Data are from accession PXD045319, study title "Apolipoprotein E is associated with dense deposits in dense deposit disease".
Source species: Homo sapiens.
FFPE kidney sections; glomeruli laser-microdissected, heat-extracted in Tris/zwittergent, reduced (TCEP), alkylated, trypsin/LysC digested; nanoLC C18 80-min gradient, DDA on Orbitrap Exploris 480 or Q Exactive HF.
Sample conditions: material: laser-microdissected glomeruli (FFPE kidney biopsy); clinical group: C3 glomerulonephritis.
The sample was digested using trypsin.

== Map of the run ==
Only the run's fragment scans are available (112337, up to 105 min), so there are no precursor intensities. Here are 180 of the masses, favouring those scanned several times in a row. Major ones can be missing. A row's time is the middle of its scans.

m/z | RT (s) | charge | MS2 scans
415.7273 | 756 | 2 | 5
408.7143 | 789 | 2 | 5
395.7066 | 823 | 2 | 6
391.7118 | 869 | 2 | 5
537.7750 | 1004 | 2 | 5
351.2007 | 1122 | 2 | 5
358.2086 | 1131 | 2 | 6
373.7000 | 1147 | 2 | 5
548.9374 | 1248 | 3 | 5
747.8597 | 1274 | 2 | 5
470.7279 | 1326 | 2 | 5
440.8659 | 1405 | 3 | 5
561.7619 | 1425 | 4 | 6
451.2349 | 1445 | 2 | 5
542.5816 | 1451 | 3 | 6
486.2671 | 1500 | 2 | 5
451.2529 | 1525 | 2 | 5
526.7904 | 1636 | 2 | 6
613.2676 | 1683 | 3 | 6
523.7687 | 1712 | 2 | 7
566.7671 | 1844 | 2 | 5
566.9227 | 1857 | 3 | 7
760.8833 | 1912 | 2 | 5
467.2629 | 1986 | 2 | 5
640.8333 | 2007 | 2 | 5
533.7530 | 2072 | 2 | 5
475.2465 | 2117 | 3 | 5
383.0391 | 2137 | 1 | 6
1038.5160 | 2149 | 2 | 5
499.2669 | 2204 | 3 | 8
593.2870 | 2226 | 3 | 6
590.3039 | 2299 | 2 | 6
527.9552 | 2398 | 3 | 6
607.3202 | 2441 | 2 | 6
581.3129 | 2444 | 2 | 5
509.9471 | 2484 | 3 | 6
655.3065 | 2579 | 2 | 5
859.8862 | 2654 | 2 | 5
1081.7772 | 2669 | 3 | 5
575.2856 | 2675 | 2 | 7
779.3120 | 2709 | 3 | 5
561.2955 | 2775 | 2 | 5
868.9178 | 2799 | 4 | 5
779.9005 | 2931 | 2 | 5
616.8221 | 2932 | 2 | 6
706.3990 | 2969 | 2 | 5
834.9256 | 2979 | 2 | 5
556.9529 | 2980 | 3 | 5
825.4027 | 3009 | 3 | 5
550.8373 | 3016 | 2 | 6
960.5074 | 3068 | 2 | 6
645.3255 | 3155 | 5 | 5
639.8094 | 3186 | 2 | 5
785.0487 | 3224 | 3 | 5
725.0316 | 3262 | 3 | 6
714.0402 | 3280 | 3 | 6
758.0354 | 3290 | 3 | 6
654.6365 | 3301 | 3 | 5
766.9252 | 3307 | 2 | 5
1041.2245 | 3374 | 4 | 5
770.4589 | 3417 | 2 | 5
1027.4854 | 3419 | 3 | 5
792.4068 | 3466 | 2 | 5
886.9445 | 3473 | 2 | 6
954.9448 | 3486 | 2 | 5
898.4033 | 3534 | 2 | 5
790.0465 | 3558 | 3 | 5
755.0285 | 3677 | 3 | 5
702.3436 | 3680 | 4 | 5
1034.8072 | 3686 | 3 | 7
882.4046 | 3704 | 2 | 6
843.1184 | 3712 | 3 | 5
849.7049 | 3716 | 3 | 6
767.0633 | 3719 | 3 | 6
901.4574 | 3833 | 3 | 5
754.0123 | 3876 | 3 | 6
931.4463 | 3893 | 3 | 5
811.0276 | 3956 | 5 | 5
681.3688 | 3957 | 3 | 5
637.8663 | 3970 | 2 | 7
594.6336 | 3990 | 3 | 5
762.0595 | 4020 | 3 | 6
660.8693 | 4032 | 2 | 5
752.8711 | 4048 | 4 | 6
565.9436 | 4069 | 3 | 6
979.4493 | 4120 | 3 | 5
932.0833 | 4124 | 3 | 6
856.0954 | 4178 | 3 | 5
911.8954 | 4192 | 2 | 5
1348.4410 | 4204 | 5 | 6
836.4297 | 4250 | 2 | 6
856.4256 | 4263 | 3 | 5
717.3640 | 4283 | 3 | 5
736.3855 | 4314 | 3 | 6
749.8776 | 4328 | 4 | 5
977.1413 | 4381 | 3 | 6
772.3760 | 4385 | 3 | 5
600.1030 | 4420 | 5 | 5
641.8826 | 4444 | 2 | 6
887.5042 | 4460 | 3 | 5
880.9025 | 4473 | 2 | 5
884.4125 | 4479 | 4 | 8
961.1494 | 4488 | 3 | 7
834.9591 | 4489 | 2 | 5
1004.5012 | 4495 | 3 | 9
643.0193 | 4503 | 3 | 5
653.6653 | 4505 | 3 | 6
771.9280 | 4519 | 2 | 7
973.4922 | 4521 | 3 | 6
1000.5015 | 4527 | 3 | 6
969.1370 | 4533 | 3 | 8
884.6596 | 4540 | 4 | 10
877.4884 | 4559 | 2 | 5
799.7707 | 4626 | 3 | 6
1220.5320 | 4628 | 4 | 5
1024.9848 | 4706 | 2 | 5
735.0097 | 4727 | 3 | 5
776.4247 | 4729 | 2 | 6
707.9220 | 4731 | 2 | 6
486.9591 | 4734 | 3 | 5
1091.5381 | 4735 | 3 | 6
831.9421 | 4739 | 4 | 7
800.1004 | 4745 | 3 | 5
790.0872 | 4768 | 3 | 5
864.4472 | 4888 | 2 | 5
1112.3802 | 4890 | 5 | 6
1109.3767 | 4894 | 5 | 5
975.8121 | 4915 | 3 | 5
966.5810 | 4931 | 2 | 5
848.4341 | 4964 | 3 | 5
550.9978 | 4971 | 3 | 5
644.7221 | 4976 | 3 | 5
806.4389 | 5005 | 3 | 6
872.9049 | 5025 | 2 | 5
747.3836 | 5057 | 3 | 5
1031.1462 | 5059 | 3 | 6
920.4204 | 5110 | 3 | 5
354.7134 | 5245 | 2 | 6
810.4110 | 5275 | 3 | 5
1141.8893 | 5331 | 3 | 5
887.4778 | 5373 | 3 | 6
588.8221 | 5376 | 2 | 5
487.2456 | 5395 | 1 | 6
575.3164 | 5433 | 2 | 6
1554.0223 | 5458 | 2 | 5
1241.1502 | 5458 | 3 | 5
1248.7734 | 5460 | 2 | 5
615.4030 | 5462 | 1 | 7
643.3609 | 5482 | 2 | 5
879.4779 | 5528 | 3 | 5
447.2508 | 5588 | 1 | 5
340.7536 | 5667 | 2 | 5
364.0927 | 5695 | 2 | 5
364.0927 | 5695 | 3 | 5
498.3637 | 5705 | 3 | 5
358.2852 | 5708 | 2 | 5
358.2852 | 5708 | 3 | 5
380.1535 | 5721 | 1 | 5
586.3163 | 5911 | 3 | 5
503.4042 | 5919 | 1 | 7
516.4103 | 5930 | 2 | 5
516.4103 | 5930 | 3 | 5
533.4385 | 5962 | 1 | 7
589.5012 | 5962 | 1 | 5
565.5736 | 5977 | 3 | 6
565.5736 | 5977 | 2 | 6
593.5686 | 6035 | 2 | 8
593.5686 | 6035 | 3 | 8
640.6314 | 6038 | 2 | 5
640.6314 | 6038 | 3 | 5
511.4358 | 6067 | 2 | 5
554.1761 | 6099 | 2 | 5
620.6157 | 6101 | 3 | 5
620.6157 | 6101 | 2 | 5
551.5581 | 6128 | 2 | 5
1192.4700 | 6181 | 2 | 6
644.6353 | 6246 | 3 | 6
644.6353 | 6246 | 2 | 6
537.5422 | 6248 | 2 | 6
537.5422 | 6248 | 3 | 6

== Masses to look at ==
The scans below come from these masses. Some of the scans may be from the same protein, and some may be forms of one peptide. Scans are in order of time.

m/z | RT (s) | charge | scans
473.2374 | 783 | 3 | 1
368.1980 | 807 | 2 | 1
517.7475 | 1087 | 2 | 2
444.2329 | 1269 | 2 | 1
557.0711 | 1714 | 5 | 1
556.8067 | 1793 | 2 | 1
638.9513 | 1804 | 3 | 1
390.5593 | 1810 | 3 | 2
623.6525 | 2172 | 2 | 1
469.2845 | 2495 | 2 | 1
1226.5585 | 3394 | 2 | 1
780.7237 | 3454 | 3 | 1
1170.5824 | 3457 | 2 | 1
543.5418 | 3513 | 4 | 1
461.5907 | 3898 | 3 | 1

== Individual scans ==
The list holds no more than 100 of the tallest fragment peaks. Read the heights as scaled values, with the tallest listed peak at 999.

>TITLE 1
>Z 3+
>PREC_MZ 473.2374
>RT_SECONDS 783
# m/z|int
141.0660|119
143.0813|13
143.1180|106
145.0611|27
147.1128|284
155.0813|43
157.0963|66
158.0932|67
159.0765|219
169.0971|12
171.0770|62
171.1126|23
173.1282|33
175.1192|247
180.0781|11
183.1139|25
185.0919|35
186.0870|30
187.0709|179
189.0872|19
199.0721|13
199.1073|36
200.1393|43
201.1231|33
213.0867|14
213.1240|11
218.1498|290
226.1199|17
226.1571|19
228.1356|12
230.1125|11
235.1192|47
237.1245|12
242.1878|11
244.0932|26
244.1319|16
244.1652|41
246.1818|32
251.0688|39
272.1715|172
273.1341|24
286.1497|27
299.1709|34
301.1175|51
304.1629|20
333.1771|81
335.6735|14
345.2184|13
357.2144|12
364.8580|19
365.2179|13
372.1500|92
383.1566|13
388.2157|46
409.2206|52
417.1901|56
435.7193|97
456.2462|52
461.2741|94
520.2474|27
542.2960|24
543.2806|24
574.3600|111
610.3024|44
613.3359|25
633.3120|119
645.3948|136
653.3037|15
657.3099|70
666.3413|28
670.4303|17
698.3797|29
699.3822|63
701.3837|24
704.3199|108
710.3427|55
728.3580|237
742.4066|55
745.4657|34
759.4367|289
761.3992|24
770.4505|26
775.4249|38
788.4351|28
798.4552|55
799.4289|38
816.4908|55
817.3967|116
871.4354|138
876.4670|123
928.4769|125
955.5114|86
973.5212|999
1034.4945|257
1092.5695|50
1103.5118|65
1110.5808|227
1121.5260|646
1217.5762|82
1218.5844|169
ID: SGYHPTK[Methyl]SHSFR
Probability correct: 90%
Protein: Complement factor H-related protein 2 (CFHR2, P36980)
Identified fragments: 973.5212 is y8; 175.1192 is y1; 1110.5808 is y9; 876.4670 is y7; 633.3120 is y5; 955.5114 is y8-H2O; 158.0932 is y1-NH3; 409.2206 is y3; 1092.5695 is y9-H2O; 388.2157 is y6++; 775.4249 is y6; 145.0611 is b2

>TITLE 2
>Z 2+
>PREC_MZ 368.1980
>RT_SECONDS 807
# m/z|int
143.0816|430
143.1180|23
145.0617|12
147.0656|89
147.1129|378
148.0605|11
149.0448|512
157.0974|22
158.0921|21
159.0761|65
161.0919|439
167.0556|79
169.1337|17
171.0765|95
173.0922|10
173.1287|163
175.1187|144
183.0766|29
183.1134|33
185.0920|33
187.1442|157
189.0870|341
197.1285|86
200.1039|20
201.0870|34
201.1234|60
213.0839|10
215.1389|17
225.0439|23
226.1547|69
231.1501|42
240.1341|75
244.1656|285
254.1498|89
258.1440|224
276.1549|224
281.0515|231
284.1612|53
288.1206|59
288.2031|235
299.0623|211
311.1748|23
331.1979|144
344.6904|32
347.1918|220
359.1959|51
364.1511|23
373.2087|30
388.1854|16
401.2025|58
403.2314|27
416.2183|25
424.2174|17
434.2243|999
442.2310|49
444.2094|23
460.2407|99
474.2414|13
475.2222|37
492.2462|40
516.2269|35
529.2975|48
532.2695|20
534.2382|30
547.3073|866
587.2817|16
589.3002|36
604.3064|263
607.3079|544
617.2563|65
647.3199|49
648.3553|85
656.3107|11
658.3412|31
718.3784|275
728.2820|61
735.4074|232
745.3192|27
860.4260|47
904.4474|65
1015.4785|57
ID: STISAEK
Probability correct: 99%
Protein: Complement factor H-related protein 2 (CFHR2, P36980)
Identified fragments: 434.2243 is y4; 547.3073 is y5; 161.0919 is a2; 147.1129 is y1; 189.0870 is b2; 258.1440 is y2-H2O; 276.1549 is y2; 347.1918 is y3; 173.1287 is internal IS-CO; 187.1442 is internal TI-CO; 460.2407 is b5; 171.0765 is b2-H2O; 197.1285 is internal TI-H2O; 648.3553 is y6; 159.0761 is internal SA; 201.1234 is internal IS; 288.1206 is internal SAE; 401.2025 is internal ISAE; 284.1612 is b3-H2O; 359.1959 is prec-H2O++; 442.2310 is b5-H2O; 529.2975 is y5-H2O; 201.0870 is internal AE; 183.1134 is internal IS-H2O; 373.2087 is internal TISA; 183.0766 is internal AE-H2O; 416.2183 is y4-H2O; 215.1389 is internal TI; 173.0922 is internal AE-CO

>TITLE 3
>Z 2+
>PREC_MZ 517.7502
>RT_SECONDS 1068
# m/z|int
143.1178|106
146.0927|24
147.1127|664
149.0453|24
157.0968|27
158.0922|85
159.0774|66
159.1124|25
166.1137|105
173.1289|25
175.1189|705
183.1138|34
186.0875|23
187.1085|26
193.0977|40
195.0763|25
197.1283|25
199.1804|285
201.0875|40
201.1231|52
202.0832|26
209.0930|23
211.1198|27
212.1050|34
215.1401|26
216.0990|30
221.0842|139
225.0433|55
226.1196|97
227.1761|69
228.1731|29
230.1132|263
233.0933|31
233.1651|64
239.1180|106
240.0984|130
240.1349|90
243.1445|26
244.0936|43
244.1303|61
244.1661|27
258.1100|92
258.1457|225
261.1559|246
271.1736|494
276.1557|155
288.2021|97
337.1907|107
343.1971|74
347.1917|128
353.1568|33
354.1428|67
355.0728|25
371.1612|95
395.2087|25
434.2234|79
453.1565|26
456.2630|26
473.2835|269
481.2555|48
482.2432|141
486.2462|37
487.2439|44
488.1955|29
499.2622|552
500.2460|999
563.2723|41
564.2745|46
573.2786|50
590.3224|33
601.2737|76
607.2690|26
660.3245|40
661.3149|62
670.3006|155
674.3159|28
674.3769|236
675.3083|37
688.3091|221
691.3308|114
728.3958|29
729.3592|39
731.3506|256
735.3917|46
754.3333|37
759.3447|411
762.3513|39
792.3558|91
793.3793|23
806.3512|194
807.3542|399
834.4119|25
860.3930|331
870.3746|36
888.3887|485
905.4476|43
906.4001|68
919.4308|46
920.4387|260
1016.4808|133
Relative to scan 2, this peptide measures about 299.10 Da heavier. Shared peaks include scan 2's y1, y2, y3 and y4. Shifted by that mass: scan 2's b2 to 488.1955 (b4 here), b5 to 759.3447 (b7 here).
ID: C[Pyro-carbamidomethyl]RSTISAEK
Probability correct: 75%
Next best: anything else (25%)
Protein: Complement factor H-related protein 2 (CFHR2, P36980), if the peptide is right
Identified fragments: 147.1127 is y1; 888.3887 is b8; 759.3447 is b7; 860.3930 is a8; 731.3506 is a7; 258.1457 is y2-H2O; 688.3091 is b6; 670.3006 is b6-H2O; 276.1557 is y2; 347.1917 is y3; 434.2234 is y4; 601.2737 is b5; 573.2786 is a5; 735.3917 is y7; 870.3746 is b8-H2O; 488.1955 is b4

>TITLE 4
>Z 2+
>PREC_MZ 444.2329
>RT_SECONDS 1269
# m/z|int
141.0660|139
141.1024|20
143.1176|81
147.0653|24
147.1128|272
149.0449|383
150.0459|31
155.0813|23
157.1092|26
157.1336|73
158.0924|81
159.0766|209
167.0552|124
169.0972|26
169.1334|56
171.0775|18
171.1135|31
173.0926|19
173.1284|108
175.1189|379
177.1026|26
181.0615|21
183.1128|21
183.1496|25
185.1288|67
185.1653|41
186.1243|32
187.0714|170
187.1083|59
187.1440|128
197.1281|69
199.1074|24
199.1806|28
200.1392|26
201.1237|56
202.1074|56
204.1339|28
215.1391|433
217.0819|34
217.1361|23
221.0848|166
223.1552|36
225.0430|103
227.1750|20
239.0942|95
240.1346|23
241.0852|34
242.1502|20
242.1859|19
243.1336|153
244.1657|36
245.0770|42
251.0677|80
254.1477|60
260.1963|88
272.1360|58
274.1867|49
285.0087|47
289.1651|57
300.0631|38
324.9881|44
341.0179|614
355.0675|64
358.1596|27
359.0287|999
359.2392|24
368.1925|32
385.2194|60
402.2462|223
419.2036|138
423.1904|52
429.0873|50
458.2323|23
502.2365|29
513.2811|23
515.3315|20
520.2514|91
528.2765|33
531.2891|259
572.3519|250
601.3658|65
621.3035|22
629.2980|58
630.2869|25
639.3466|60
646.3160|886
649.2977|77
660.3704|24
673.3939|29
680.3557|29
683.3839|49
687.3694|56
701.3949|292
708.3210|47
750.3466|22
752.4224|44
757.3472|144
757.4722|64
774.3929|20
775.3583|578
ID: GEEGIQVR
Probability correct: 99%
Protein: Thrombospondin type-1 domain-containing protein 7A (THSD7A, Q9UPZ6)
Identified fragments: 175.1189 is y1; 701.3949 is y6; 572.3519 is y5; 402.2462 is y3; 159.0766 is a2; 187.0714 is b2; 158.0924 is y1-NH3; 385.2194 is y3-NH3; 683.3839 is y6-H2O; 274.1867 is y2; 157.1092 is y1-H2O; 515.3315 is y4

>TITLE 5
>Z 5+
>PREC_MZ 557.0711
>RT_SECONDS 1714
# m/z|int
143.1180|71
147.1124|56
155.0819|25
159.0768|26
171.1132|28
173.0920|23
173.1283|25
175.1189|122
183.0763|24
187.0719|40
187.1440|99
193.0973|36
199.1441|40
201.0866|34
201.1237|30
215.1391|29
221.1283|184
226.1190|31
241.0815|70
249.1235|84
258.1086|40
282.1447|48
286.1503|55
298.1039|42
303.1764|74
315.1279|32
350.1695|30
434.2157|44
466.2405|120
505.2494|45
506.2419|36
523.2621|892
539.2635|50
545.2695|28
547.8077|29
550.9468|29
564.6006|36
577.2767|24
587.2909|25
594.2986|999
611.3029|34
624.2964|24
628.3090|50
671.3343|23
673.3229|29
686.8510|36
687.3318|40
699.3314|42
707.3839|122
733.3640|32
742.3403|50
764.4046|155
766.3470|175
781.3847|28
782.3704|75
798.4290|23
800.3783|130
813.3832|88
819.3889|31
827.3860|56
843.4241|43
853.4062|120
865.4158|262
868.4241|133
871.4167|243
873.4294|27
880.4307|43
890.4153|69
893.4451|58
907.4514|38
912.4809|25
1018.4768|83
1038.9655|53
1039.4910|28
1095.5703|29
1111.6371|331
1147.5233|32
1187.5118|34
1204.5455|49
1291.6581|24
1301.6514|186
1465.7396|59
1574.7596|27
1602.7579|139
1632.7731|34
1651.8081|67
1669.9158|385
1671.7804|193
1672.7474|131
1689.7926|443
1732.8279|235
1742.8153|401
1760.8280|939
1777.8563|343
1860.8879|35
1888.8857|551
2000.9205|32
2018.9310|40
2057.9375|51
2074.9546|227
ID: AGPAHAGHTAPMRPSYSAQEGLAGYQR
Probability correct: 99%
Protein: Tensin-1 (TNS1, Q9HBL0)
Identified fragments: 594.2986 is y5; 1760.8280 is b18; 523.2621 is y4; 1888.8857 is b19; 1689.7926 is b17; 1742.8153 is b18-H2O; 871.4167 is b10; 1732.8279 is a18; 2074.9546 is b21; 1671.7804 is b17-H2O; 764.4046 is y7; 1602.7579 is b16; 800.3783 is b9; 175.1189 is y1; 707.3839 is y6; 466.2405 is y3; 853.4062 is b10-H2O; 782.3704 is b9-H2O; 303.1764 is y2; 143.1180 is internal GL-CO; 893.4451 is y8; 286.1503 is y2-NH3; 2057.9375 is b21-NH3; 628.3090 is b13++; 505.2494 is b6; 434.2157 is b5; 843.4241 is a10; 699.3314 is b8; 258.1086 is internal QE; 187.0719 is internal EG; 1860.8879 is a19; 315.1279 is internal QEG; 226.1190 is b3; 350.1695 is b8++; 171.1132 is internal GL; 1574.7596 is a16; 159.0768 is internal SA; 155.0819 is internal GP; 577.2767 is y5-NH3; 671.3343 is a8; 173.0920 is internal TA

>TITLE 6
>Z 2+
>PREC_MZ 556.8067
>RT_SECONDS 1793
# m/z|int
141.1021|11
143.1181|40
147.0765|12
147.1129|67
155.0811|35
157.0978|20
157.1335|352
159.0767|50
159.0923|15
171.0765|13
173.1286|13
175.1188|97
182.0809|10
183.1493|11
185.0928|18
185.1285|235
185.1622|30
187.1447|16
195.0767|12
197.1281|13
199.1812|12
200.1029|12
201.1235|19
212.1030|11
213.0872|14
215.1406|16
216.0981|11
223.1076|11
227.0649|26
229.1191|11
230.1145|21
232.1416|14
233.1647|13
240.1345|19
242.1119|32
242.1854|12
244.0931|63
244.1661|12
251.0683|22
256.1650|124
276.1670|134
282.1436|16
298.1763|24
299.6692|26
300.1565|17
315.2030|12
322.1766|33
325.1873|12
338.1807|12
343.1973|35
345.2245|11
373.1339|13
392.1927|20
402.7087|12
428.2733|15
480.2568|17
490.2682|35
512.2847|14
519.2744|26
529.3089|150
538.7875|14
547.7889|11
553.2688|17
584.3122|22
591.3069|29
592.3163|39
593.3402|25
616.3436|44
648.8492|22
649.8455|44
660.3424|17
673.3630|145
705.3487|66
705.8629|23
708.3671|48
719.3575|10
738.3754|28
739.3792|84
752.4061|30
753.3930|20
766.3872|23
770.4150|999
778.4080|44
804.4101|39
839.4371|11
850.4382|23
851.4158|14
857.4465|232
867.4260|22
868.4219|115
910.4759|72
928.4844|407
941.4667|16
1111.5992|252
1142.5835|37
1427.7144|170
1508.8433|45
ID: AIASPGSPSLGR
Probability correct: 99%
Protein: Tensin-1 (TNS1, Q9HBL0)
Identified fragments: 770.4150 is y8; 928.4844 is y10; 157.1335 is a2; 185.1285 is b2; 857.4465 is y9; 529.3089 is y5; 673.3630 is y7; 256.1650 is b3; 175.1188 is y1; 910.4759 is y10-H2O; 159.0767 is internal AS; 616.3436 is y6; 343.1973 is b4; 155.0811 is internal PG; 242.1119 is internal SPG; 752.4061 is y8-H2O; 299.6692 is y6-H2O++; 298.1763 is internal PSL; 157.0978 is internal SP-CO; 753.3930 is y8-NH3; 201.1235 is internal SL; 185.0928 is internal SP; 512.2847 is y5-NH3; 232.1416 is y2; 173.1286 is internal SL-CO; 325.1873 is b4-H2O; 315.2030 is a4; 839.4371 is y9-H2O; 345.2245 is y3

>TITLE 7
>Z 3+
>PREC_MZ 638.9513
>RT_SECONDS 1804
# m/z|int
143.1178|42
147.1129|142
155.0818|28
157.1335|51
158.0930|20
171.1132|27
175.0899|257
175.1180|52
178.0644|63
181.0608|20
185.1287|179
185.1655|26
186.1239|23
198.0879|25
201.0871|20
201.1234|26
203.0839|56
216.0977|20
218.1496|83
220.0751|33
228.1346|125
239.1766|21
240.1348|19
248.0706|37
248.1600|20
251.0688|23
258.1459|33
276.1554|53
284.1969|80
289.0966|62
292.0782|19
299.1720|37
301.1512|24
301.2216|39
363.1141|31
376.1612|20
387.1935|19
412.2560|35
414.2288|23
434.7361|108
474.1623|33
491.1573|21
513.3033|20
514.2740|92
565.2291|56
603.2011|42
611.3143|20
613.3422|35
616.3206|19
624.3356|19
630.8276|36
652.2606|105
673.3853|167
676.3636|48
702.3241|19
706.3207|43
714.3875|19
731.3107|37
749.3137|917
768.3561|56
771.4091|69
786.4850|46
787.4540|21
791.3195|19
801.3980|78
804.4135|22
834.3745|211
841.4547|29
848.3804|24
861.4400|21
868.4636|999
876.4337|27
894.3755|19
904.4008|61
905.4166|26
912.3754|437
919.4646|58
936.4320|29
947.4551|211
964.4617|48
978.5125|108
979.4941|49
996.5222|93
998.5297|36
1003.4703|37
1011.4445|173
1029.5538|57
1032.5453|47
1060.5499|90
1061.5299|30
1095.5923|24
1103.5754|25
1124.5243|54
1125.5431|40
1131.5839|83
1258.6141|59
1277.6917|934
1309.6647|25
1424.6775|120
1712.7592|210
ID: AMC[Carbamidomethyl]QN[Deamidated]GKLVYPSC[Carbamidomethyl]EEK
Probability correct: 95%
Protein: Complement factor H-related protein 2 (CFHR2, P36980)
Identified fragments: 749.3137 is y6; 912.3754 is y7; 175.0899 is a2; 1712.7592 is y14; 1011.4445 is y8; 147.1129 is y1; 1424.6775 is y12; 652.2606 is y5; 904.4008 is b8; 768.3561 is y13-NH3++; 565.2291 is y4; 203.0839 is b2; 1124.5243 is y9; 276.1554 is y2; 1003.4703 is b9; 474.1623 is internal PSC[Carbamidomethyl]E; 258.1459 is y2-H2O; 363.1141 is b3; 301.1512 is internal N[Deamidated]GK; 791.3195 is b7

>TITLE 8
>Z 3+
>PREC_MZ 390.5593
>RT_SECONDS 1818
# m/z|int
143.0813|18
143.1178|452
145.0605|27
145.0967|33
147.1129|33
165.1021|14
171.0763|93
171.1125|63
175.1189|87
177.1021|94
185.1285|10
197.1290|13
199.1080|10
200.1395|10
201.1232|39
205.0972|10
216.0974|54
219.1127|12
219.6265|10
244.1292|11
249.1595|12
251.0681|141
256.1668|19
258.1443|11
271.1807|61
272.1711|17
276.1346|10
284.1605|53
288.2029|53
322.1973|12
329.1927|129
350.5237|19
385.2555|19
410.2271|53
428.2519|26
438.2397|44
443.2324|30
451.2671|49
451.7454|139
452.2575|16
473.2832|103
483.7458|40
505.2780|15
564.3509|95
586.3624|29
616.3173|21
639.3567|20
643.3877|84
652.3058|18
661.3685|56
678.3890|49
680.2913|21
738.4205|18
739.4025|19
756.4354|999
ID: VALTEDRLPR
Probability correct: 98%
Protein: A disintegrin and metalloproteinase with thrombospondin motifs 13 (ADAMTS13, Q76LX8)
Identified fragments: 143.1178 is a2; 175.1189 is y1; 171.1125 is b2; 271.1807 is y4++; 639.3567 is y5-NH3; 385.2555 is y3; 272.1711 is y2

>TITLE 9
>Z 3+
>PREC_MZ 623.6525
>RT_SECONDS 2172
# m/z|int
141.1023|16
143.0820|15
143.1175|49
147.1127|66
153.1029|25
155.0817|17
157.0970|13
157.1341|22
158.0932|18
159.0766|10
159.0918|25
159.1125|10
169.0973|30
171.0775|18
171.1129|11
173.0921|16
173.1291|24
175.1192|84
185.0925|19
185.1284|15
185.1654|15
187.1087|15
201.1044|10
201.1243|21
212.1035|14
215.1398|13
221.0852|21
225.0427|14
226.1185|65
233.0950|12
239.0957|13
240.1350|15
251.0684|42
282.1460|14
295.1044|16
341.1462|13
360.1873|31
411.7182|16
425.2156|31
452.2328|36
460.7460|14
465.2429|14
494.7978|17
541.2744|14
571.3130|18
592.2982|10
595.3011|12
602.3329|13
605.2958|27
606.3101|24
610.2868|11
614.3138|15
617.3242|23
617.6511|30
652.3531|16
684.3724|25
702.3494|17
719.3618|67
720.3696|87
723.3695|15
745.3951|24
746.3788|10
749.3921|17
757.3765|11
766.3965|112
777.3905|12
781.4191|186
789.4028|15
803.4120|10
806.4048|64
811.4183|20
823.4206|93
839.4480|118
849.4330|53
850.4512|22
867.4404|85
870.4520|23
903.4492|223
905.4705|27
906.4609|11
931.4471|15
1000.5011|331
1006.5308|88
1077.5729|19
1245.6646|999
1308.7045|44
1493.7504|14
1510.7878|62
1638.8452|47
ID: HRTVGTNTPPSPGFGWR at M+2
Probability correct: 90%
Protein: Tensin-1 (TNS1, Q9HBL0)
Identified fragments: 1000.5011 is y9; 903.4492 is y8; 839.4480 is a8; 766.3965 is b7; 720.3696 is y6 M+1; 867.4404 is b8; 175.1192 is y1; 719.3618 is y6; 849.4330 is b8-H2O; 452.2328 is y8++; 360.1873 is y6++; 425.2156 is b8-H2O++; 159.0918 is W immonium; 158.0932 is y1-NH3; 652.3531 is b6; 614.3138 is b12-H2O++; 282.1460 is internal PPS

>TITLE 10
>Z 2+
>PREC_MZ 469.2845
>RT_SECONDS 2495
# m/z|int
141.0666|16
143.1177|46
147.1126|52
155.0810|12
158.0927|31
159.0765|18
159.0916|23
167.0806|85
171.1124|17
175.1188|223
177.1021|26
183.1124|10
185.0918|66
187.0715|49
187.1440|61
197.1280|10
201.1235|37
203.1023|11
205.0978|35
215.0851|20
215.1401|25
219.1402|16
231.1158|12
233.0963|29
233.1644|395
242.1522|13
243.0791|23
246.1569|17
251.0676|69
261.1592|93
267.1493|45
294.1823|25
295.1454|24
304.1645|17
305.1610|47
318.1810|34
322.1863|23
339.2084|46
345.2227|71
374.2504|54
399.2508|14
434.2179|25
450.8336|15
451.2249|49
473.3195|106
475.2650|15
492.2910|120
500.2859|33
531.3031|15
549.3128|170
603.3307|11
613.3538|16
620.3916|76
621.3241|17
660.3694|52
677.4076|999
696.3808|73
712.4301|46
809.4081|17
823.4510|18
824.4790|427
ID: LFGFVARK
Probability correct: 99%
Protein: Tensin-1 (TNS1, Q9HBL0)
Identified fragments: 677.4076 is y6; 824.4790 is y7; 233.1644 is a2; 473.3195 is y4; 261.1592 is b2; 620.3916 is y5; 374.2504 is y3; 147.1126 is y1; 143.1177 is internal VA-CO; 339.2084 is y6++; 205.0978 is internal FG; 318.1810 is b3; 177.1021 is internal FG-CO; 171.1124 is internal VA; 304.1645 is internal GFV

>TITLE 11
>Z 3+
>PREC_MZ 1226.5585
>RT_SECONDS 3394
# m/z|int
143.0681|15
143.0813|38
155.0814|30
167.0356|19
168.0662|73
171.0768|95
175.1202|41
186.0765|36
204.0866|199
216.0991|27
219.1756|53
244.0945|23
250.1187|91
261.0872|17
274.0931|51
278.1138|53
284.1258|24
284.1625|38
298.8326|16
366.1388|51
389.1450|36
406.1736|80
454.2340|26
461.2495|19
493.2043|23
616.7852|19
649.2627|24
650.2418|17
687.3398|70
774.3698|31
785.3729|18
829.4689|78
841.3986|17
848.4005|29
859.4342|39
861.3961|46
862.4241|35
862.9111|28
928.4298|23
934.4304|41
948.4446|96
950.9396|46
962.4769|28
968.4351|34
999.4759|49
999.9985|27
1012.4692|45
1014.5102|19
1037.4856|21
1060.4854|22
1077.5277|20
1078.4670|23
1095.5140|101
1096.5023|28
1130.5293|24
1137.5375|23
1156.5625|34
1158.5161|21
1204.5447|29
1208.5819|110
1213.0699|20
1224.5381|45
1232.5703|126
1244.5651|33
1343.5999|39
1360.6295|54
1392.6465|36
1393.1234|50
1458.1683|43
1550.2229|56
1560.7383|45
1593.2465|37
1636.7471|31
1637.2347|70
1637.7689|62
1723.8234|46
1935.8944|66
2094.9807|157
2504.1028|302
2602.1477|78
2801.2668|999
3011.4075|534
ID: NYQSSSPLPTVGSSYSSPDYSLQHFSSSPESQAR
Probability correct: 99%
Protein: Tensin-1 (TNS1, Q9HBL0)
Identified fragments: 2801.2668 is y26; 3011.4075 is y28; 2504.1028 is y23; 1232.5703 is y11; 1095.5140 is y10; 948.4446 is y9; 250.1187 is a2; 406.1736 is b3; 1637.2347 is y31++ M+1; 687.3398 is y6; 1935.8944 is y17; 1637.7689 is b16-H2O; 1360.6295 is y12; 278.1138 is b2; 861.3961 is y8; 1723.8234 is y15; 1560.7383 is y14; 175.1202 is y1; 1343.5999 is y12-NH3; 1593.2465 is y30++; 389.1450 is b3-NH3; 1392.6465 is y26-NH3++; 1156.5625 is b11-H2O; 968.4351 is y17++; 1636.7471 is y31++; 774.3698 is y7; 216.0991 is internal QS; 649.2627 is b6-H2O; 493.2043 is b4; 1078.4670 is y10-NH3; 616.7852 is y11++; 461.2495 is y4; 650.2418 is b6-NH3; 261.0872 is b2-NH3

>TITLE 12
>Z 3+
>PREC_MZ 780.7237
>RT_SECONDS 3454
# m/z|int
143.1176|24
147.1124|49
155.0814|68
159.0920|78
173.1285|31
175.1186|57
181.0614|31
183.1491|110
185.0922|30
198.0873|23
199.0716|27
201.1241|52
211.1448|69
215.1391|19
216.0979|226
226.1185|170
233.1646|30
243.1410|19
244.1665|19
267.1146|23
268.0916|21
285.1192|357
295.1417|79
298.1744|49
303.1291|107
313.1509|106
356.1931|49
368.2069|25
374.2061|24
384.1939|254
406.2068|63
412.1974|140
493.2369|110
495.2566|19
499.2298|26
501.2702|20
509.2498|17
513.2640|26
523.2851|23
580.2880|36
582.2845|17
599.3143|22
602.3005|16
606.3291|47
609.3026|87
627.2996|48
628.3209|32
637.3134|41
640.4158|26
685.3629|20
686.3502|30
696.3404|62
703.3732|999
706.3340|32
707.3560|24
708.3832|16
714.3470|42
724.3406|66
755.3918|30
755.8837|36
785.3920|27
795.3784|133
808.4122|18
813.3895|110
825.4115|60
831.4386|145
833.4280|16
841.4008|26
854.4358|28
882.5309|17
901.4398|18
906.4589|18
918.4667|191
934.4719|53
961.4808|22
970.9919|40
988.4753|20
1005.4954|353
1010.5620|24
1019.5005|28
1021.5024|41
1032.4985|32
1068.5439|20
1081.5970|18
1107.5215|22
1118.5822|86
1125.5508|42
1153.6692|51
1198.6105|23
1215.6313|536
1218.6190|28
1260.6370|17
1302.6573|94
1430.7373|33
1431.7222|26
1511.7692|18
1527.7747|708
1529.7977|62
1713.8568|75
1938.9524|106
ID: SQSVPGAWPGASPLSSQPLSGSSR
Probability correct: 99%
Protein: Tensin-1 (TNS1, Q9HBL0)
Identified fragments: 703.3732 is y7; 1527.7747 is y16; 1215.6313 is y12; 285.1192 is b3-H2O; 1005.4954 is y10; 384.1939 is b4-H2O; 216.0979 is b2; 918.4667 is y9; 226.1185 is internal QP; 831.4386 is y8; 412.1974 is internal PGAW; 795.3784 is b8-H2O; 813.3895 is b8; 183.1491 is internal PL-CO; 493.2369 is y5; 303.1291 is b3; 1938.9524 is y20; 313.1509 is internal SQP; 1302.6573 is y13; 609.3026 is b7-H2O; 1118.5822 is y11; 295.1417 is internal SQP-H2O; 159.0920 is W immonium; 1713.8568 is y17; 211.1448 is internal PL; 155.0814 is internal PG; 406.2068 is y4; 175.1186 is y1; 201.1241 is internal LS; 298.1744 is internal SPL; 627.2996 is b7; 606.3291 is y6; 1125.5508 is b12; 755.8837 is y16-NH3++; 1430.7373 is y15; 173.1285 is internal LS-CO; 686.3502 is y7-NH3; 185.0922 is internal SP; 755.3918 is y16-H2O++; 785.3920 is a8; 199.0716 is b2-NH3; 513.2640 is internal PLSSQ; 707.3560 is y15-NH3++; 1198.6105 is y12-NH3; 198.0873 is b2-H2O; 523.2851 is internal PGASPL; 1107.5215 is b12-H2O; 961.4808 is y20-NH3++; 599.3143 is y12-H2O++; 988.4753 is y10-NH3; 685.3629 is y7-H2O; 901.4398 is y9-NH3; 509.2498 is internal PGAWP

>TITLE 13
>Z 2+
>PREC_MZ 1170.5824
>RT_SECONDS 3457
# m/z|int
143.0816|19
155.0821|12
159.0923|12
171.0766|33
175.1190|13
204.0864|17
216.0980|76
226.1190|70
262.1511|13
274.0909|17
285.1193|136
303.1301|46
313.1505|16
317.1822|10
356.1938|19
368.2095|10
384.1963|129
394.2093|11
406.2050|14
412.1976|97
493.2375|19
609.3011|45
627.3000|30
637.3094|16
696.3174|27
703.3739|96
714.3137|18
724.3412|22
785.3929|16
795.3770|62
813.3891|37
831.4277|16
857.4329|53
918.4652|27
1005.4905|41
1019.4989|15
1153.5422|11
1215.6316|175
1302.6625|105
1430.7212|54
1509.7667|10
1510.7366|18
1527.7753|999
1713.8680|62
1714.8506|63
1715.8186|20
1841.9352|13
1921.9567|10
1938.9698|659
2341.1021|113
The same neutral mass as scan 12, at another charge and at about the same time. The peaks in common include scan 12's y9, y10, y12, y13, y15, y16, y17 and y20.
ID: SQSVPGAWPGASPLSSQPLSGSSR
Probability correct: 99%
Protein: Tensin-1 (TNS1, Q9HBL0)
Identified fragments: 1527.7753 is y16; 1938.9698 is y20; 1215.6316 is y12; 285.1193 is b3-H2O; 1302.6625 is y13; 412.1976 is internal PGAW; 703.3739 is y7; 216.0980 is b2; 226.1190 is internal QP; 1713.8680 is y17; 795.3770 is b8-H2O; 1430.7212 is y15; 857.4329 is y17++; 303.1301 is b3; 609.3011 is b7-H2O; 1005.4905 is y10; 813.3891 is b8; 918.4652 is y9; 493.2375 is y5; 785.3929 is a8; 831.4277 is y8; 313.1505 is internal SQP; 406.2050 is y4; 175.1190 is y1; 262.1511 is y2; 155.0821 is internal PG; 159.0923 is W immonium; 1509.7667 is y16-H2O; 1921.9567 is y20-NH3

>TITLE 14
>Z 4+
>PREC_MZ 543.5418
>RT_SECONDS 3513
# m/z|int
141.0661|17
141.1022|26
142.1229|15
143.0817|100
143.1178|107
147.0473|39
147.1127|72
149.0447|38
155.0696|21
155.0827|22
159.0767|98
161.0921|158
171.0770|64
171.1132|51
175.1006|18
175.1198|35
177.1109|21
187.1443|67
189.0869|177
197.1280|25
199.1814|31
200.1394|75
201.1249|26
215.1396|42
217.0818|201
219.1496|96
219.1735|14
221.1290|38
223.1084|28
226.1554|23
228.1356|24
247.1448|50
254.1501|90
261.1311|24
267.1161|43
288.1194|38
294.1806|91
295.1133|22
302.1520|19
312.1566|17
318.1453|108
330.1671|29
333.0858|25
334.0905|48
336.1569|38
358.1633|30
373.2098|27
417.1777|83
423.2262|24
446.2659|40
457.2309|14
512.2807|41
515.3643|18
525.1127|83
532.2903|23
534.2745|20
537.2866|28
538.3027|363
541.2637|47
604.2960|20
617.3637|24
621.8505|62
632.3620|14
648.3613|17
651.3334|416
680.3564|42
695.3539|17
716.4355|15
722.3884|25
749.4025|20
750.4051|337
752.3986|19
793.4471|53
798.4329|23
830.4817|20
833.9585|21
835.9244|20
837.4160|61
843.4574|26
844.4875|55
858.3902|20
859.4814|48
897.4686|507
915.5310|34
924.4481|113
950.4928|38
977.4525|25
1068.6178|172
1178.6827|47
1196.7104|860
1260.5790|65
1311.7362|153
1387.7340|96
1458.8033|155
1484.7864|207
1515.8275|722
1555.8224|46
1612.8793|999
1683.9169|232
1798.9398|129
ID: GTITDAPGFDPLRDAEVLRK
Probability correct: 99%
Protein: Annexin A11 (ANXA11, P50995)
Identified fragments: 1612.8793 is y14; 1196.7104 is y10; 1515.8275 is y13; 538.3027 is y14+++; 1683.9169 is y15; 217.0818 is internal TD; 1458.8033 is y12; 1311.7362 is y11; 1798.9398 is y16; 159.0767 is b2; 254.1501 is b3-H2O; 417.1777 is internal PGFD; 200.1394 is y3-NH3++; 147.1127 is y1; 187.1443 is internal TI-CO; 541.2637 is b6-H2O; 215.1396 is internal TI; 288.1194 is internal TDA; 950.4928 is y17++; 330.1671 is internal ITD; 373.2098 is b4; 197.1280 is internal TI-H2O; 798.4329 is y14-NH3++; 155.0827 is internal PG; 833.9585 is y15-NH3++; 830.4817 is y7; 302.1520 is internal PGF; 515.3643 is y4; 141.0661 is b2-H2O; 312.1566 is internal ITD-H2O
Apparently also in the isolation window: STFVLDEFK, 2+, precursor 543.28. Ions: 189.0869 is b2; 294.1806 is y2; 336.1569 is b3; 423.2262 is y3; 651.3334 is y5; 750.4051 is y6; 897.4686 is y7

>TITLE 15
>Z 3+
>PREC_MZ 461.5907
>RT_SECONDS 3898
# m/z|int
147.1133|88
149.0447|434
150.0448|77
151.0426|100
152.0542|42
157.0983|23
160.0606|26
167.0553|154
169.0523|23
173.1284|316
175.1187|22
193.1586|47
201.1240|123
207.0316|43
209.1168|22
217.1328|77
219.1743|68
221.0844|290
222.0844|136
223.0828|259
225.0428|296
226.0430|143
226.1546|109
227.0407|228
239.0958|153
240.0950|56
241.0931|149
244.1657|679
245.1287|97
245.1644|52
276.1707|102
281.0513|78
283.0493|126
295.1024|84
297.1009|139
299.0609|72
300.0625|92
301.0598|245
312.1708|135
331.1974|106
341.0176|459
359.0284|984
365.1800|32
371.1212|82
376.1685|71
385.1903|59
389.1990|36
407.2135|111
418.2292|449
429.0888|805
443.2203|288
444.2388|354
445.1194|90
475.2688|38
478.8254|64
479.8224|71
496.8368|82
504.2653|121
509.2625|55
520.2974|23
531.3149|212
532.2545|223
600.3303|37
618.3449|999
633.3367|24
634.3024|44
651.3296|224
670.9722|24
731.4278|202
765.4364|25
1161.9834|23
ID: unassigned

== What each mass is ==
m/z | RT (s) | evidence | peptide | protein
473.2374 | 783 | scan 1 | SGYHPTK[Methyl]SHSFR | CFHR2
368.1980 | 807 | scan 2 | STISAEK | CFHR2
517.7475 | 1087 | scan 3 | C[Pyro-carbamidomethyl]RSTISAEK (uncertain) | CFHR2, if the peptide is right
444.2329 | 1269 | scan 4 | GEEGIQVR | THSD7A
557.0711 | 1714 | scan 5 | AGPAHAGHTAPMRPSYSAQEGLAGYQR | TNS1
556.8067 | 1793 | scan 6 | AIASPGSPSLGR | TNS1
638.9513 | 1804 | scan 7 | AMC[Carbamidomethyl]QN[Deamidated]GKLVYPSC[Carbamidomethyl]EEK | CFHR2
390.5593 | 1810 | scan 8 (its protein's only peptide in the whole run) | VALTEDRLPR | ADAMTS13 (rests on one peptide)
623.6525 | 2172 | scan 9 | HRTVGTNTPPSPGFGWR at M+2 | TNS1
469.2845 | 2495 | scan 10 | LFGFVARK | TNS1
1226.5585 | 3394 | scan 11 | NYQSSSPLPTVGSSYSSPDYSLQHFSSSPESQAR | TNS1
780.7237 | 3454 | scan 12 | SQSVPGAWPGASPLSSQPLSGSSR | TNS1
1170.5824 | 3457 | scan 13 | SQSVPGAWPGASPLSSQPLSGSSR | TNS1
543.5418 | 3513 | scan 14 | GTITDAPGFDPLRDAEVLRK | ANXA11
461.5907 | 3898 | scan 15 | not assigned | -

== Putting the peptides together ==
- Scans 1, 2 and 7: 3 peptides of Complement factor H-related protein 2 (CFHR2, P36980). These scans cover residues 142-148 and 243-270 of its 270 residues. Scan 3 may belong here too.
- Scans 5, 6, 9, 10, 11, 12 and 13: 6 peptides of Tensin-1 (TNS1, Q9HBL0). These scans cover residues 692-718, 856-879, 1234-1267, 1286-1302, 1395-1406 and 1793-1800 of its 1839 residues.